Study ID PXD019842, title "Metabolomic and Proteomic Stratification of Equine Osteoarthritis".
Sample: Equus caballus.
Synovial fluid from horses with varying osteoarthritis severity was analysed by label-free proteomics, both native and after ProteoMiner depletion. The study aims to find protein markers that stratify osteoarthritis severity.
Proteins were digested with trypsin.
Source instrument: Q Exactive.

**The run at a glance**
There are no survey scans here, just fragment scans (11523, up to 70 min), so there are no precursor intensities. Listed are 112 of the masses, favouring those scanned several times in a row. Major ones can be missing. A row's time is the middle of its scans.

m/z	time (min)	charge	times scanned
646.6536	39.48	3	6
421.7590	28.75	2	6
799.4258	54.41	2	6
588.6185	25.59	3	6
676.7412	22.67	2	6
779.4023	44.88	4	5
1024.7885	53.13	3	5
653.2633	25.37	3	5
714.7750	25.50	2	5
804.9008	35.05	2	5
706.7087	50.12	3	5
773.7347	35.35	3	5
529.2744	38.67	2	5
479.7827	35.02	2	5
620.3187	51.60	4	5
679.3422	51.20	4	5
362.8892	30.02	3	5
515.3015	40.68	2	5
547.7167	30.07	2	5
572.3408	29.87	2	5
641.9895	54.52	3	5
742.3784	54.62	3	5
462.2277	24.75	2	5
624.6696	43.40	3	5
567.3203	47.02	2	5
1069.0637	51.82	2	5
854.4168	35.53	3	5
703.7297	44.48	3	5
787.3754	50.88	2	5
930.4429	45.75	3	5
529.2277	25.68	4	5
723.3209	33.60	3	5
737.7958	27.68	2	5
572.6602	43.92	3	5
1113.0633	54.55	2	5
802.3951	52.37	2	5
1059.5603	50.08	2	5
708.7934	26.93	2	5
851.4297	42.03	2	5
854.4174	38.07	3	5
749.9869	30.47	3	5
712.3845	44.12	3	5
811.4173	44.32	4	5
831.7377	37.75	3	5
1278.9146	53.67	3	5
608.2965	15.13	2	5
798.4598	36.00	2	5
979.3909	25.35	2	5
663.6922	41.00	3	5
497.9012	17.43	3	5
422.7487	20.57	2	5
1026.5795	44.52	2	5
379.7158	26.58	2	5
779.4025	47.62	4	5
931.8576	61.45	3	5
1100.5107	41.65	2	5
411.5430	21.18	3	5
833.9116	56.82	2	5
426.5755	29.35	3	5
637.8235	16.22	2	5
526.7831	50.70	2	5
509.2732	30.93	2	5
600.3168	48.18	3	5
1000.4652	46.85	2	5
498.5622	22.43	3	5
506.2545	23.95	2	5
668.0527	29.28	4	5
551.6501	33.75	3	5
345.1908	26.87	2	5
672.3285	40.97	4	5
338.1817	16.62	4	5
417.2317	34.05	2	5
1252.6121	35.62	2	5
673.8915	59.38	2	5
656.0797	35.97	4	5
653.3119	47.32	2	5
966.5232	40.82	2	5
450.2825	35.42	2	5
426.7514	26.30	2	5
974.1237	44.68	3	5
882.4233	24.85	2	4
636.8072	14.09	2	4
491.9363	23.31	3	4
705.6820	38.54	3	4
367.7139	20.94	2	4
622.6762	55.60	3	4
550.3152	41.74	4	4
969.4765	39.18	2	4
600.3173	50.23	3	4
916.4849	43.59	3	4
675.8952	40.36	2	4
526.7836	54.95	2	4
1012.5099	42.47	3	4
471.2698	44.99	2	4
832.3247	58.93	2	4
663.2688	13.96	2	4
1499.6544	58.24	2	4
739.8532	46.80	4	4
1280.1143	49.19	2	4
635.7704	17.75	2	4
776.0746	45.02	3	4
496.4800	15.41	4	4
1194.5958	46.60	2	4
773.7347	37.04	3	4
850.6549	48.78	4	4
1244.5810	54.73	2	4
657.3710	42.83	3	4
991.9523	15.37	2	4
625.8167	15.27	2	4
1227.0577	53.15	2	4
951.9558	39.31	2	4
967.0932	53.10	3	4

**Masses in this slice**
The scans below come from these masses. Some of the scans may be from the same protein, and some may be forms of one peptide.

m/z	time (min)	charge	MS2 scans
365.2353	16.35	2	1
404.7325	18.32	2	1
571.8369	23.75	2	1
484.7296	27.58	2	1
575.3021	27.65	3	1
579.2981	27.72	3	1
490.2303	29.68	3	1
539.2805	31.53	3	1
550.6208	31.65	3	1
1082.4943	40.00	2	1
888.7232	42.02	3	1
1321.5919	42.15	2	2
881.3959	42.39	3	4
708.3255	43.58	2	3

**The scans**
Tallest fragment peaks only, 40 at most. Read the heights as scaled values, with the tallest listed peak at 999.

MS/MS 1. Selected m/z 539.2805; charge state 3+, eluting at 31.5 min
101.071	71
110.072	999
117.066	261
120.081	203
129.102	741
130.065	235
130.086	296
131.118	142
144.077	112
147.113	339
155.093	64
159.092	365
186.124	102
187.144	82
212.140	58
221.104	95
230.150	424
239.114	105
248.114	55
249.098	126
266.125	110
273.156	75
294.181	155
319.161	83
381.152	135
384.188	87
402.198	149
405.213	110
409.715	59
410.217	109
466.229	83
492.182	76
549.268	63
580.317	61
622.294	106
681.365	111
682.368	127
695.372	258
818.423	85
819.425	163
Fragment matches: [(147.113, "y1+"), (294.181, "y2+"), (695.372, "y6+"), (622.294, "b5+"), (129.102, "y1-H2O+"), (130.086, "y1-NH3+"), (405.213, "y3-H2O+"), (273.156, "internal SGK"), (381.152, "internal HQD"), (402.198, "internal SGKE"), (101.071, "immonium Q"), (110.072, "immonium H"), (120.081, "immonium F"), (159.092, "immonium W")]
Peptide: IQHQDWLSGKEFK - 0.90
From: Immunoglobulin heavy constant mu (IGHM, H9GZQ9)

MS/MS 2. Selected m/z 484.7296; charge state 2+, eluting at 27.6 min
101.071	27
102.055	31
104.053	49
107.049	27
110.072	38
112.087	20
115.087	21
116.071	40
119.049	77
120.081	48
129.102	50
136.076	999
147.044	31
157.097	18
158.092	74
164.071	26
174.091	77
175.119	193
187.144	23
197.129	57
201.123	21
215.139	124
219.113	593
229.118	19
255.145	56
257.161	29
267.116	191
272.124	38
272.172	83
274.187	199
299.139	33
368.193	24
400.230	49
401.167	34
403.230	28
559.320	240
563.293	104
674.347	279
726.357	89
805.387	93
Fragment matches: [(175.119, "y1+"), (274.187, "y2+"), (403.230, "y3+"), (559.320, "y5+"), (674.347, "y6+"), (805.387, "y7+"), (158.092, "y1-NH3+"), (257.161, "y2-NH3+"), (267.116, "a2+"), (129.102, "internal GV-CO"), (157.097, "internal GV"), (201.123, "internal VE-CO"), (229.118, "internal VE"), (272.124, "internal DGV"), (401.167, "internal DGVE"), (102.055, "immonium E"), (104.053, "immonium M"), (112.087, "immonium R-NH3"), (136.076, "immonium Y")]
Peptide: YMDGVEVR - 0.99
From: Immunoglobulin heavy constant mu (IGHM, A0A3Q2I9S7)

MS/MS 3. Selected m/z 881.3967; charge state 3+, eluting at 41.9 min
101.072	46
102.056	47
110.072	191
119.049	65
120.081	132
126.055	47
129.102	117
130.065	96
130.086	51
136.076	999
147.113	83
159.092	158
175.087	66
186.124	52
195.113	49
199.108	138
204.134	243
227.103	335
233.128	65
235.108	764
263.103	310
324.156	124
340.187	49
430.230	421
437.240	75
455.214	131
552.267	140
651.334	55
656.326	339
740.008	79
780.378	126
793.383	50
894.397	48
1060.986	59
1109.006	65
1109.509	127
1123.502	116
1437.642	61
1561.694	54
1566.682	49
Fragment matches: [(147.113, "y1+"), (204.134, "y2+"), (430.230, "y4+"), (656.326, "y6+"), (793.383, "y7+"), (1123.502, "y10+"), (1437.642, "y12+"), (1566.682, "y13+"), (1109.006, "y19++"), (263.103, "b2+"), (129.102, "y1-H2O+"), (130.086, "y1-NH3+"), (186.124, "y2-H2O+"), (235.108, "a2+"), (195.113, "internal PP"), (199.108, "internal PE-CO"), (227.103, "internal PE"), (324.156, "internal PPE"), (340.187, "internal PEI"), (437.240, "internal PPEI"), (455.214, "internal PEID"), (552.267, "internal PPEID"), (651.334, "internal PPEIDV"), (101.072, "immonium Q"), (102.056, "immonium E"), (110.072, "immonium H"), (120.081, "immonium F"), (136.076, "immonium Y"), (159.092, "immonium W"), (1109.509, "y19++ isotope")]
Peptide: DFYPPEIDVEWQSNEHPEPEGK - 0.90
From: Immunoglobulin heavy constant mu (IGHM, H9GZQ9)

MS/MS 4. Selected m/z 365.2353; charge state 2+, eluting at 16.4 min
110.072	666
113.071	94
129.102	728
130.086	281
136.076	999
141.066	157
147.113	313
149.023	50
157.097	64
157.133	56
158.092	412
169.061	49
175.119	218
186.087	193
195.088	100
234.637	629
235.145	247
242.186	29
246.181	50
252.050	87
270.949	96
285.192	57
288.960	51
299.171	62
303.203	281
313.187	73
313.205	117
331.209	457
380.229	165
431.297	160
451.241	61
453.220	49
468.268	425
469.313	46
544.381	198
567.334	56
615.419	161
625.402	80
Fragment matches: [(147.113, "y1+"), (246.181, "y2+"), (303.203, "y3+"), (431.297, "y4+"), (544.381, "y5+"), (615.419, "y6+"), (186.087, "b2+"), (299.171, "b3+"), (129.102, "y1-H2O+"), (130.086, "y1-NH3+"), (285.192, "y3-H2O+"), (169.061, "b2-NH3+"), (158.092, "a2+")]
Peptide: NALKGVK - 0.99
From: Clusterin (CLU, Q29482)

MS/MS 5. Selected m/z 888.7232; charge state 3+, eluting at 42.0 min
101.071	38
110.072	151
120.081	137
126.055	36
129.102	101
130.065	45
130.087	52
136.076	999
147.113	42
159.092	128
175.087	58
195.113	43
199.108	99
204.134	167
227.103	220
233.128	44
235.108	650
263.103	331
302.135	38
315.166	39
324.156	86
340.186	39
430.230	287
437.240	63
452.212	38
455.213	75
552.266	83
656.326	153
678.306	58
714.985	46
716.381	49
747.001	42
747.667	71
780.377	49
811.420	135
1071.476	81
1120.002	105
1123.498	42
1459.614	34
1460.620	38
Fragment matches: [(147.113, "y1+"), (204.134, "y2+"), (430.230, "y4+"), (656.326, "y6+"), (1123.498, "y10+"), (1071.476, "y18++"), (1120.002, "y19++"), (747.001, "y19+++"), (263.103, "b2+"), (129.102, "y1-H2O+"), (130.087, "y1-NH3+"), (315.166, "y3-H2O+"), (235.108, "a2+"), (195.113, "internal PP"), (199.108, "internal PE-CO"), (227.103, "internal PE"), (324.156, "internal PPE"), (340.186, "internal PEI"), (437.240, "internal PPEI"), (455.213, "internal PEID"), (552.266, "internal PPEID"), (101.071, "immonium Q"), (110.072, "immonium H"), (120.081, "immonium F"), (136.076, "immonium Y"), (159.092, "immonium W")]
Peptide: DFYPPEIDVEWQSNEHPEPEGK and a sodium ion in place of a proton (+21.982 Da), position not fixed by the fragments - 0.40
From: Immunoglobulin heavy constant mu (IGHM, H9GZQ9), if the peptide is right

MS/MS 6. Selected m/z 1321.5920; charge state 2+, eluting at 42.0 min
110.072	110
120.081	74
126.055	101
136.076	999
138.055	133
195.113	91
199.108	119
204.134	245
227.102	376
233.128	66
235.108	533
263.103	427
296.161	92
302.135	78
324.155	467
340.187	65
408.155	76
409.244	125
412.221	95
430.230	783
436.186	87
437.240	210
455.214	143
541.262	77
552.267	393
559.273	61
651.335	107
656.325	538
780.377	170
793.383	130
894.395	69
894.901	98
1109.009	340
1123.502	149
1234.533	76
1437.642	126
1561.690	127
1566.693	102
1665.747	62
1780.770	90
Same neutral mass as scan 3, at another charge and at about the same time. Shared peaks include scan 3's y2+, y4+, y6+, y7+, y10+, y12+, y13+ and y19++.
Fragment matches: [(204.134, "y2+"), (430.230, "y4+"), (559.273, "y5+"), (656.325, "y6+"), (793.383, "y7+"), (1123.502, "y10+"), (1437.642, "y12+"), (1566.693, "y13+"), (1665.747, "y14+"), (1780.770, "y15+"), (1109.009, "y19++"), (263.103, "b2+"), (412.221, "y4-H2O+"), (541.262, "y5-H2O+"), (1234.533, "y11-NH3+"), (408.155, "b3-H2O+"), (235.108, "a2+"), (195.113, "internal PP"), (199.108, "internal PE-CO"), (227.102, "internal PE"), (324.155, "internal PPE"), (340.187, "internal PEI"), (437.240, "internal PPEI"), (455.214, "internal PEID"), (552.267, "internal PPEID"), (651.335, "internal PPEIDV"), (110.072, "immonium H"), (120.081, "immonium F"), (136.076, "immonium Y")]
Peptide: DFYPPEIDVEWQSNEHPEPEGK - 0.99
From: Immunoglobulin heavy constant mu (IGHM, H9GZQ9)

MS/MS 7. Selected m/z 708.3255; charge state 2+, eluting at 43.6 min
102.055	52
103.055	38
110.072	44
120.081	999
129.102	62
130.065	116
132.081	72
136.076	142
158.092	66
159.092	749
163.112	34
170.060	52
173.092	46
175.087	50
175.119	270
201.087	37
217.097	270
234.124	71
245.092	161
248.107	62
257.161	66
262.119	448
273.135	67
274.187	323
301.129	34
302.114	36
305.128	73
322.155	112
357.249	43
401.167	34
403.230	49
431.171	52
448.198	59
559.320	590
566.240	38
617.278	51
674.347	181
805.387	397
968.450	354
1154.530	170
Against scan 2, this peptide measures about 447.19 Da heavier. Shared peaks include that scan's y1+, y2+, y3+, y5+, y6+ and y7+.
Fragment matches: [(175.119, "y1+"), (274.187, "y2+"), (403.230, "y3+"), (559.320, "y5+"), (674.347, "y6+"), (805.387, "y7+"), (968.450, "y8+"), (1154.530, "y9+"), (262.119, "b2+"), (448.198, "b3+"), (158.092, "y1-NH3+"), (257.161, "y2-NH3+"), (245.092, "b2-NH3+"), (431.171, "b3-NH3+"), (234.124, "a2+"), (273.135, "internal NW-CO"), (301.129, "internal NW"), (401.167, "internal DGVE"), (102.055, "immonium E"), (120.081, "immonium F"), (136.076, "immonium Y"), (159.092, "immonium W")]
Peptide: FNWYMDGVEVR - 0.99
From: Immunoglobulin heavy constant mu (IGHM, A0A3Q2I9S7)

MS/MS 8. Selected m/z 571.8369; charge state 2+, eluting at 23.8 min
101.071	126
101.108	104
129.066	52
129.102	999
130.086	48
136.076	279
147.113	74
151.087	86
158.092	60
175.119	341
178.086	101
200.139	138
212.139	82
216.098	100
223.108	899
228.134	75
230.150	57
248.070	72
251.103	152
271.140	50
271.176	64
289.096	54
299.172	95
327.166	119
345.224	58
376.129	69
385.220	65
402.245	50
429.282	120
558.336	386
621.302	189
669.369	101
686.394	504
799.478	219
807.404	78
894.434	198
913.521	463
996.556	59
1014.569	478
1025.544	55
Fragment matches: [(175.119, "y1+"), (402.245, "y3+"), (558.336, "y5+"), (686.394, "y6+"), (799.478, "y7+"), (913.521, "y8+"), (1014.569, "y9+"), (230.150, "b2+"), (158.092, "y1-NH3+"), (271.176, "y2-NH3+"), (385.220, "y3-NH3+"), (669.369, "y6-NH3+"), (996.556, "y9-H2O+"), (212.139, "b2-H2O+"), (327.166, "b3-NH3+"), (101.108, "a1+"), (200.139, "internal NI-CO"), (216.098, "internal TN"), (228.134, "internal NI"), (271.140, "internal GVN"), (299.172, "internal IQG"), (101.071, "immonium Q")]
Peptide: KTNIQGVNLR - 0.99
From: C4a anaphylatoxin (LOC100059239, A0A9L0R7H5)

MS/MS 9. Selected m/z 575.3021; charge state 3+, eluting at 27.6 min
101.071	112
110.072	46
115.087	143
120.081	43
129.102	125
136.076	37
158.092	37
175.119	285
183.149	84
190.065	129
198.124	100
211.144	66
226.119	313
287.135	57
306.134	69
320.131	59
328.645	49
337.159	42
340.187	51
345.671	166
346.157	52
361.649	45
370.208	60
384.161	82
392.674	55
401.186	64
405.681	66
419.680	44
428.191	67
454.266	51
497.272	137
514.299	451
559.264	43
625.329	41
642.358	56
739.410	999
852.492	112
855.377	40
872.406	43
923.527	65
Fragment matches: [(175.119, "y1+"), (514.299, "y4+"), (642.358, "y5+"), (739.410, "y6+"), (370.208, "y6++"), (852.492, "y7+"), (923.527, "y8+"), (346.157, "b2+"), (559.264, "b4+"), (337.159, "b5++"), (401.186, "b6++"), (872.406, "b7+"), (158.092, "y1-NH3+"), (287.135, "y2-NH3+"), (497.272, "y4-NH3+"), (625.329, "y5-NH3+"), (428.191, "b3-NH3+"), (328.645, "b5-NH3++"), (392.674, "b6-NH3++"), (855.377, "b7-NH3+"), (190.065, "a1+"), (183.149, "internal LP-CO"), (198.124, "internal PQ-CO"), (211.144, "internal LP"), (226.119, "internal PQ"), (340.187, "internal PIE"), (101.071, "immonium Q")]
Peptide: [Carbamidomethyl]-C[Carbamidomethyl]KVNNQALPQPIER - 0.60; alternatively C[Carbamidomethyl]K[Carbamidomethyl]VNNQALPQPIER - 0.15
Too few site-determining ions to place the modification firmly.
From: Immunoglobulin heavy constant mu (IGHM, A0A3Q2I9S7), if the peptide is right

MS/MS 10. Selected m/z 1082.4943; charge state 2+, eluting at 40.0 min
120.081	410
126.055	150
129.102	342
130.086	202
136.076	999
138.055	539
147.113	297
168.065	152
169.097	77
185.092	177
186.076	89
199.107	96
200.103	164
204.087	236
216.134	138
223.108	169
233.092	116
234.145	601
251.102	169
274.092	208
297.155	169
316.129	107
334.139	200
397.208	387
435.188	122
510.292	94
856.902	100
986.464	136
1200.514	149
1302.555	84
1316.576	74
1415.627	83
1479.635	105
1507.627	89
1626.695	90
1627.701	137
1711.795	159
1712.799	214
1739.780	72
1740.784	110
Fragment matches: [(147.113, "y1+"), (234.145, "y2+"), (397.208, "y3+"), (510.292, "y4+"), (1302.555, "y11+"), (1711.795, "y15+"), (251.102, "b2+"), (1200.514, "b11+"), (1507.627, "b14+"), (129.102, "y1-H2O+"), (130.086, "y1-NH3+"), (216.134, "y2-H2O+"), (233.092, "b2-H2O+"), (334.139, "b3-H2O+"), (435.188, "b4-H2O+"), (223.108, "a2+"), (1479.635, "a14+"), (169.097, "internal PA"), (199.107, "internal TP"), (200.103, "internal AQ"), (297.155, "internal PAQ"), (120.081, "immonium F"), (136.076, "immonium Y"), (1712.799, "y15+ isotope")]
Peptide: YSTTPAQLNSDGSYFLYSK + a sodium ion in place of a proton (+21.982 Da) (site open) - 0.90
From: Immunoglobulin heavy constant mu (IGHM, H9GZQ9)

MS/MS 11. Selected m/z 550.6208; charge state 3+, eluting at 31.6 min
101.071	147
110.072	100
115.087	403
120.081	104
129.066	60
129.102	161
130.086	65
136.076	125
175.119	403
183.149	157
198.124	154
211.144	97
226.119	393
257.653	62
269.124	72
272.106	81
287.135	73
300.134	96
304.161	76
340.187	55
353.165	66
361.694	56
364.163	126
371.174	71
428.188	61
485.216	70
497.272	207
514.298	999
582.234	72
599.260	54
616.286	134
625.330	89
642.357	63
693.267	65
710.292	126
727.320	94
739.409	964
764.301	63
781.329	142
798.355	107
Fragment matches: [(175.119, "y1+"), (304.161, "y2+"), (514.298, "y4+"), (257.653, "y4++"), (642.357, "y5+"), (739.409, "y6+"), (272.106, "b2+"), (371.174, "b3+"), (485.216, "b4+"), (599.260, "b5+"), (300.134, "b5++"), (727.320, "b6+"), (364.163, "b6++"), (798.355, "b7+"), (287.135, "y2-NH3+"), (497.272, "y4-NH3+"), (625.330, "y5-NH3+"), (361.694, "y6-NH3++"), (353.165, "b3-H2O+"), (582.234, "b5-NH3+"), (710.292, "b6-NH3+"), (781.329, "b7-NH3+"), (183.149, "internal LP-CO"), (198.124, "internal PQ-CO"), (211.144, "internal LP"), (226.119, "internal PQ"), (340.187, "internal PIE"), (428.188, "internal NNQA"), (101.071, "immonium Q")]
Peptide: C[Pyro-carbamidomethyl]KVNNQALPQPIER - 0.75
From: Immunoglobulin heavy constant mu (IGHM, A0A3Q2I9S7), if the peptide is right

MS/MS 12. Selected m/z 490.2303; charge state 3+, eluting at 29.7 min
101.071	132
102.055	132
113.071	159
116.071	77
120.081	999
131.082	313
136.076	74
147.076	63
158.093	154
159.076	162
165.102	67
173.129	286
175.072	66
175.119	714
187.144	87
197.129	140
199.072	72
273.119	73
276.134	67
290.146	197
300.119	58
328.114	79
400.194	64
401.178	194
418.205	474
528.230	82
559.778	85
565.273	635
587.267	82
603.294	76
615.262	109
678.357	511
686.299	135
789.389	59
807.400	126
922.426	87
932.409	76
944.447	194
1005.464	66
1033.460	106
Fragment matches: [(175.119, "y1+"), (290.146, "y2+"), (418.205, "y3+"), (565.273, "y4+"), (678.357, "y5+"), (807.400, "y6+"), (922.426, "y7+"), (158.093, "y1-NH3+"), (273.119, "y2-NH3+"), (400.194, "y3-H2O+"), (401.178, "y3-NH3+"), (789.389, "y6-H2O+"), (1033.460, "b9-H2O+"), (101.071, "a1+"), (147.076, "internal SS-CO"), (175.072, "internal SS"), (276.134, "internal FQ"), (102.055, "immonium E"), (120.081, "immonium F")]
Peptide: [Carbamidomethyl]-ASSIMDELFQDR - 0.40; alternatively ASSIM[Carbamidomethyl]DELFQDR - 0.20
Too few site-determining ions to place the modification firmly.
From: Clusterin (CLU, Q29482), if the peptide is right

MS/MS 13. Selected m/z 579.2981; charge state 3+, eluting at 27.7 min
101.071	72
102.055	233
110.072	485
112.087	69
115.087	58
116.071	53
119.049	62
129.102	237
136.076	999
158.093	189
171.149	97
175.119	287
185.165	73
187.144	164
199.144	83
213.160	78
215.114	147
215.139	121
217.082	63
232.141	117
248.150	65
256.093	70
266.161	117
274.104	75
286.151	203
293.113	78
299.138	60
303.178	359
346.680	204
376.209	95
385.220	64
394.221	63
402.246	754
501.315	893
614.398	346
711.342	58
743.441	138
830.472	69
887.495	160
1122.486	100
Fragment matches: [(175.119, "y1+"), (232.141, "y2+"), (303.178, "y3+"), (402.246, "y4+"), (501.315, "y5+"), (614.398, "y6+"), (743.441, "y7+"), (830.472, "y8+"), (887.495, "y9+"), (266.161, "b2+"), (394.221, "b3+"), (1122.486, "b9+"), (158.093, "y1-NH3+"), (215.114, "y2-NH3+"), (286.151, "y3-NH3+"), (385.220, "y4-NH3+"), (248.150, "b2-H2O+"), (376.209, "b3-H2O+"), (171.149, "internal VV-CO"), (185.165, "internal IV-CO"), (199.144, "internal VV"), (213.160, "internal IV"), (217.082, "internal SE"), (256.093, "internal EGS-H2O"), (274.104, "internal EGS"), (293.113, "internal YE"), (101.071, "immonium Q"), (102.055, "immonium E"), (110.072, "immonium H"), (112.087, "immonium R-NH3"), (136.076, "immonium Y")]
Peptide: HKQYYEGSEIVVAGR - 0.99
From: Inter-alpha-trypsin inhibitor heavy chain H1 (ITIH1, A0A9L0S1S1)

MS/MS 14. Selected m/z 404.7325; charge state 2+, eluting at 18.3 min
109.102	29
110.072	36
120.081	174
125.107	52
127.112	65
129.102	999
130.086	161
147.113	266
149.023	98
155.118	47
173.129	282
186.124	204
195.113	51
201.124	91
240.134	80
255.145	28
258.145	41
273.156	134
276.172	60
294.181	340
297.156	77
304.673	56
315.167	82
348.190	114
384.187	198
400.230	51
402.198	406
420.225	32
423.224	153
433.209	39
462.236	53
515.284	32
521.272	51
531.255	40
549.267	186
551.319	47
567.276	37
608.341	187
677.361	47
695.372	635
Compared with scan 1, the neutral mass is about 807.37 Da lighter. The peaks in common include scan 1's y1+, y2+ and y6+.
Fragment matches: [(147.113, "y1+"), (294.181, "y2+"), (423.224, "y3+"), (551.319, "y4+"), (608.341, "y5+"), (304.673, "y5++"), (695.372, "y6+"), (348.190, "y6++"), (201.124, "b2+"), (258.145, "b3+"), (515.284, "b5+"), (129.102, "y1-H2O+"), (130.086, "y1-NH3+"), (276.172, "y2-H2O+"), (677.361, "y6-H2O+"), (240.134, "b3-H2O+"), (173.129, "a2+"), (186.124, "internal GK"), (255.145, "internal SGK-H2O"), (273.156, "internal SGK"), (297.156, "internal GKE-H2O"), (315.167, "internal GKE"), (402.198, "internal SGKE"), (462.236, "internal GKEF"), (120.081, "immonium F")]
Peptide: LSGKEFK - 0.99
From: Immunoglobulin heavy constant mu (IGHM, H9GZQ9)

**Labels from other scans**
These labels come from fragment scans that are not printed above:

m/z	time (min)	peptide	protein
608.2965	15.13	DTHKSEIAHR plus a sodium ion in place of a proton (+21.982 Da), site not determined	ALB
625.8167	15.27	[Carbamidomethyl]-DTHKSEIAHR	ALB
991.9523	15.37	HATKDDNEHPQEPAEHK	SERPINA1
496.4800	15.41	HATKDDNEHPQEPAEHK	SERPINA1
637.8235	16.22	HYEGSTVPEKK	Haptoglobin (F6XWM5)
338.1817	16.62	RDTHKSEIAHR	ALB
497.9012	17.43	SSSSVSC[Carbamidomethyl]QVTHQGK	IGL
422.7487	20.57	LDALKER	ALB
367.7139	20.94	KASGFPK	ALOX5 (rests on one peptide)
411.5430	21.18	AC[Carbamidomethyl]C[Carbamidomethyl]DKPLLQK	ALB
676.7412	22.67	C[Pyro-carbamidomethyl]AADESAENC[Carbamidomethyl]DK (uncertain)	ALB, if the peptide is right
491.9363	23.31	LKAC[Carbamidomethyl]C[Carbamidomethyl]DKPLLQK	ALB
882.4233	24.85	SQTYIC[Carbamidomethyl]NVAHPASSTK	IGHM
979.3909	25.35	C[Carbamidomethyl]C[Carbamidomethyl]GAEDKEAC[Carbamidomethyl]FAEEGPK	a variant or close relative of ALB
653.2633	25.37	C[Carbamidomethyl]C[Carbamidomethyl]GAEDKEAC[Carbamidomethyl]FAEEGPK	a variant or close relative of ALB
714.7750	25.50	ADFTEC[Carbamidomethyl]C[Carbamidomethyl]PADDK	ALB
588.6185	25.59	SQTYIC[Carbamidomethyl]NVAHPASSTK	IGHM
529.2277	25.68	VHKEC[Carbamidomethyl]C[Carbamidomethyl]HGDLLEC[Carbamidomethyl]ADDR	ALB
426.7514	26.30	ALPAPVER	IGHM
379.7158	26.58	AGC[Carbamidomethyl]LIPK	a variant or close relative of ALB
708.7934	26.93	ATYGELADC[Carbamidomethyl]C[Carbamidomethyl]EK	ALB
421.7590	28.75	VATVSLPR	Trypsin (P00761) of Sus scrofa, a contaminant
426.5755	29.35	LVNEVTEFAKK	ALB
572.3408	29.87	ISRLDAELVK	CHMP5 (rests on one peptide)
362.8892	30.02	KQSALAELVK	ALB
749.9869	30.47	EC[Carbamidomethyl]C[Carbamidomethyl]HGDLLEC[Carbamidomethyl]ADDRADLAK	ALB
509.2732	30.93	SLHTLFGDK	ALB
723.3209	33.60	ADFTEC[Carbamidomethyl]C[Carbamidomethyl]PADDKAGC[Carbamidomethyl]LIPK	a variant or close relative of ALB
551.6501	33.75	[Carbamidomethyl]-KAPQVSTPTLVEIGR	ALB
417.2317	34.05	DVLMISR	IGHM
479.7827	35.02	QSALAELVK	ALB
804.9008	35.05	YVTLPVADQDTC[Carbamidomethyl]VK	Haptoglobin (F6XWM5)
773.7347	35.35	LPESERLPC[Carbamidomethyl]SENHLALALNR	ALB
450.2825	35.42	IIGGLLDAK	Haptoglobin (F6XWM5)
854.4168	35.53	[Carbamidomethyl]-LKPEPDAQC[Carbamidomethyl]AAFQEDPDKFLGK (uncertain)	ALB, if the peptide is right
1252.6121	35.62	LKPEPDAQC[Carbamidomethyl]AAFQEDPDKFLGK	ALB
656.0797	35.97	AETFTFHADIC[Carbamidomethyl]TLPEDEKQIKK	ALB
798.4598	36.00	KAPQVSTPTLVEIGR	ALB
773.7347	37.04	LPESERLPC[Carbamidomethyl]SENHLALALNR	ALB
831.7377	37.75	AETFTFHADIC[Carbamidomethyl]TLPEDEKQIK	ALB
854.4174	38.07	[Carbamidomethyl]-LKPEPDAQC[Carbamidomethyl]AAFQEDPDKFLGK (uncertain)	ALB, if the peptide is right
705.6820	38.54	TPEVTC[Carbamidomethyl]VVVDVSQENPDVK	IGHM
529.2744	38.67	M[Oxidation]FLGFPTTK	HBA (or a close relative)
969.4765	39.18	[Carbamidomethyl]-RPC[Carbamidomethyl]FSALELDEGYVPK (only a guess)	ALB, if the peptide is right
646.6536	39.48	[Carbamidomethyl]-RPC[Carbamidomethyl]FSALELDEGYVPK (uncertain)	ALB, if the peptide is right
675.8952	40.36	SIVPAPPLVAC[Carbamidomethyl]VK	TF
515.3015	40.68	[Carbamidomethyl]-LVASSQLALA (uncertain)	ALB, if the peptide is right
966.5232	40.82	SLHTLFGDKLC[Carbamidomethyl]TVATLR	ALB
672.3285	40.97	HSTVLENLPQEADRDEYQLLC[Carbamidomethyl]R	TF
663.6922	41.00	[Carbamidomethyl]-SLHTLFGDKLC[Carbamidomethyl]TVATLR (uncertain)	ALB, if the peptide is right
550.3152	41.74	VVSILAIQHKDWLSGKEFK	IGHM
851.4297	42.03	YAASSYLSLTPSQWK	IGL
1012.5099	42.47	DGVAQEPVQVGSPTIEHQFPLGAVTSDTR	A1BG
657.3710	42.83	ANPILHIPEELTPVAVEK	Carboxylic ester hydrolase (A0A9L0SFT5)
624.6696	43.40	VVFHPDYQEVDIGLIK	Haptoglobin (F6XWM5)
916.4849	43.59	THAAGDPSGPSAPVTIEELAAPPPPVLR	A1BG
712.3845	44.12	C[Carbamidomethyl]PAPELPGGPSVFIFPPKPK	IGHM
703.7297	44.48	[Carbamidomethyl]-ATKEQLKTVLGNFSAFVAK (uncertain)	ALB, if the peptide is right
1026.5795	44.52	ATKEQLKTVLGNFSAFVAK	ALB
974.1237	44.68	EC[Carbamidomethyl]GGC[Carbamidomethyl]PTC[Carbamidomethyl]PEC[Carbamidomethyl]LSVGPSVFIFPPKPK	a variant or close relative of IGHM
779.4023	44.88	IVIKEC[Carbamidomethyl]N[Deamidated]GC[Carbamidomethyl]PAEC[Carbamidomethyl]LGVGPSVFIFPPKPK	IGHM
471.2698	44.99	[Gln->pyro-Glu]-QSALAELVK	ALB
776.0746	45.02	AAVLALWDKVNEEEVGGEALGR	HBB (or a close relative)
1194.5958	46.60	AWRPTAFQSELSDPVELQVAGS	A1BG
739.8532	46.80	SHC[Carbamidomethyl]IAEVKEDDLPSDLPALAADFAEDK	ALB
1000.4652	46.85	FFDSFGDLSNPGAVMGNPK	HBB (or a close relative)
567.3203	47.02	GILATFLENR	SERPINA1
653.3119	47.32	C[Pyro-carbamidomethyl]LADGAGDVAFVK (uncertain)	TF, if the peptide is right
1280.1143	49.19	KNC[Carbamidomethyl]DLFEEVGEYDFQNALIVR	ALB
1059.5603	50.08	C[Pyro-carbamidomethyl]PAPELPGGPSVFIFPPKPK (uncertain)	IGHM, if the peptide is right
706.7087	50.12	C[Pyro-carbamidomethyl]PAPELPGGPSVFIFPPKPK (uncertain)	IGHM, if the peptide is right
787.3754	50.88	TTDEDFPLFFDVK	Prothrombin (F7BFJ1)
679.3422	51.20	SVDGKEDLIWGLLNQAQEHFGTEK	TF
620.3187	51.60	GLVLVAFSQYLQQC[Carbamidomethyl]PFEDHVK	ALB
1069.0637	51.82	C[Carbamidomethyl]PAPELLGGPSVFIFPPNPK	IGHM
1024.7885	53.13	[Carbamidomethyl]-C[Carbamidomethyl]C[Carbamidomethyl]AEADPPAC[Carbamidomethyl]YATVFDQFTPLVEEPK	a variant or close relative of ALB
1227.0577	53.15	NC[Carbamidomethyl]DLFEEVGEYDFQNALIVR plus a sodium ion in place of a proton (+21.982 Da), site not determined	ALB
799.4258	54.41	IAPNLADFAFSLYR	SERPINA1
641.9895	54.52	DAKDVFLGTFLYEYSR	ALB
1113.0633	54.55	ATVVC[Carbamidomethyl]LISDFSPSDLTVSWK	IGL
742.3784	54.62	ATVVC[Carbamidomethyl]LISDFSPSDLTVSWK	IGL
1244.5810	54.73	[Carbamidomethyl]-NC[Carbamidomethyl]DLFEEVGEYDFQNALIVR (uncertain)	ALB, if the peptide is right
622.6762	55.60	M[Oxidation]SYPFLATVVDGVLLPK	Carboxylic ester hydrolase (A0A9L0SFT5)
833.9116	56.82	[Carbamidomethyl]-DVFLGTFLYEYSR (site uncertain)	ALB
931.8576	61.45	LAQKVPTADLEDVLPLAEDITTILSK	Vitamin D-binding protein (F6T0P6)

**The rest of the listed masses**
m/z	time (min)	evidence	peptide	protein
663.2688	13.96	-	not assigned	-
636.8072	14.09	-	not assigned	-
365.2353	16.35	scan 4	NALKGVK	CLU
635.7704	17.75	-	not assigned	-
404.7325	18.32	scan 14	LSGKEFK	IGHM
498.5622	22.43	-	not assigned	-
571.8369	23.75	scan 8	KTNIQGVNLR	C4a anaphylatoxin (A0A9L0R7H5)
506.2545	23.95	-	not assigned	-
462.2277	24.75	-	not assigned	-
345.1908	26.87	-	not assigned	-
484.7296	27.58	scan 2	YMDGVEVR	IGHM
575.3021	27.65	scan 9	[Carbamidomethyl]-C[Carbamidomethyl]KVNNQALPQPIER (uncertain)	IGHM, if the peptide is right
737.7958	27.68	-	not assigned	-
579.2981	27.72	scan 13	HKQYYEGSEIVVAGR	ITIH1
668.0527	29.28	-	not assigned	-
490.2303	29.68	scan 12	[Carbamidomethyl]-ASSIMDELFQDR (only a guess)	CLU, if the peptide is right
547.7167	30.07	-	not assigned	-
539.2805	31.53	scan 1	IQHQDWLSGKEFK	IGHM
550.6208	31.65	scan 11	C[Pyro-carbamidomethyl]KVNNQALPQPIER (uncertain)	IGHM, if the peptide is right
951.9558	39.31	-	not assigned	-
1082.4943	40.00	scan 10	YSTTPAQLNSDGSYFLYSK with a sodium ion in place of a proton (+21.982 Da) (unlocalised)	IGHM
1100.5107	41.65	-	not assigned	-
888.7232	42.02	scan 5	DFYPPEIDVEWQSNEHPEPEGK and a sodium ion in place of a proton (+21.982 Da), position not fixed by the fragments (only a guess)	IGHM, if the peptide is right
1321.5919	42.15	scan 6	DFYPPEIDVEWQSNEHPEPEGK	IGHM
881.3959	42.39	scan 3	DFYPPEIDVEWQSNEHPEPEGK	IGHM
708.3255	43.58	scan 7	FNWYMDGVEVR	IGHM
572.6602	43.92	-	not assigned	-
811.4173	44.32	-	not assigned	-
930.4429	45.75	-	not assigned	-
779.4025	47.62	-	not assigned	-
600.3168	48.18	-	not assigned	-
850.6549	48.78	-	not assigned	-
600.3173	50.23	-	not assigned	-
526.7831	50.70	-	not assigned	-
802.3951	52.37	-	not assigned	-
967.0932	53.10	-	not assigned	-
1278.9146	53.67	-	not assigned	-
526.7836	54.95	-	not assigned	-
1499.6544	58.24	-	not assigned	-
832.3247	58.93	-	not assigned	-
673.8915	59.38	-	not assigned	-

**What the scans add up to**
- Scans 1, 3, 6, 10 and 14: 4 peptides of Immunoglobulin heavy constant mu (IGHM, H9GZQ9). These scans cover residues 315-327 and 378-418 of its 525 residues. Scan 5 may belong here too.
- Scans 2 and 7: 2 peptides of Immunoglobulin heavy constant mu (IGHM, A0A3Q2I9S7). These scans cover residues 191-201 of its 453 residues. Scans 9 and 11 may belong here too.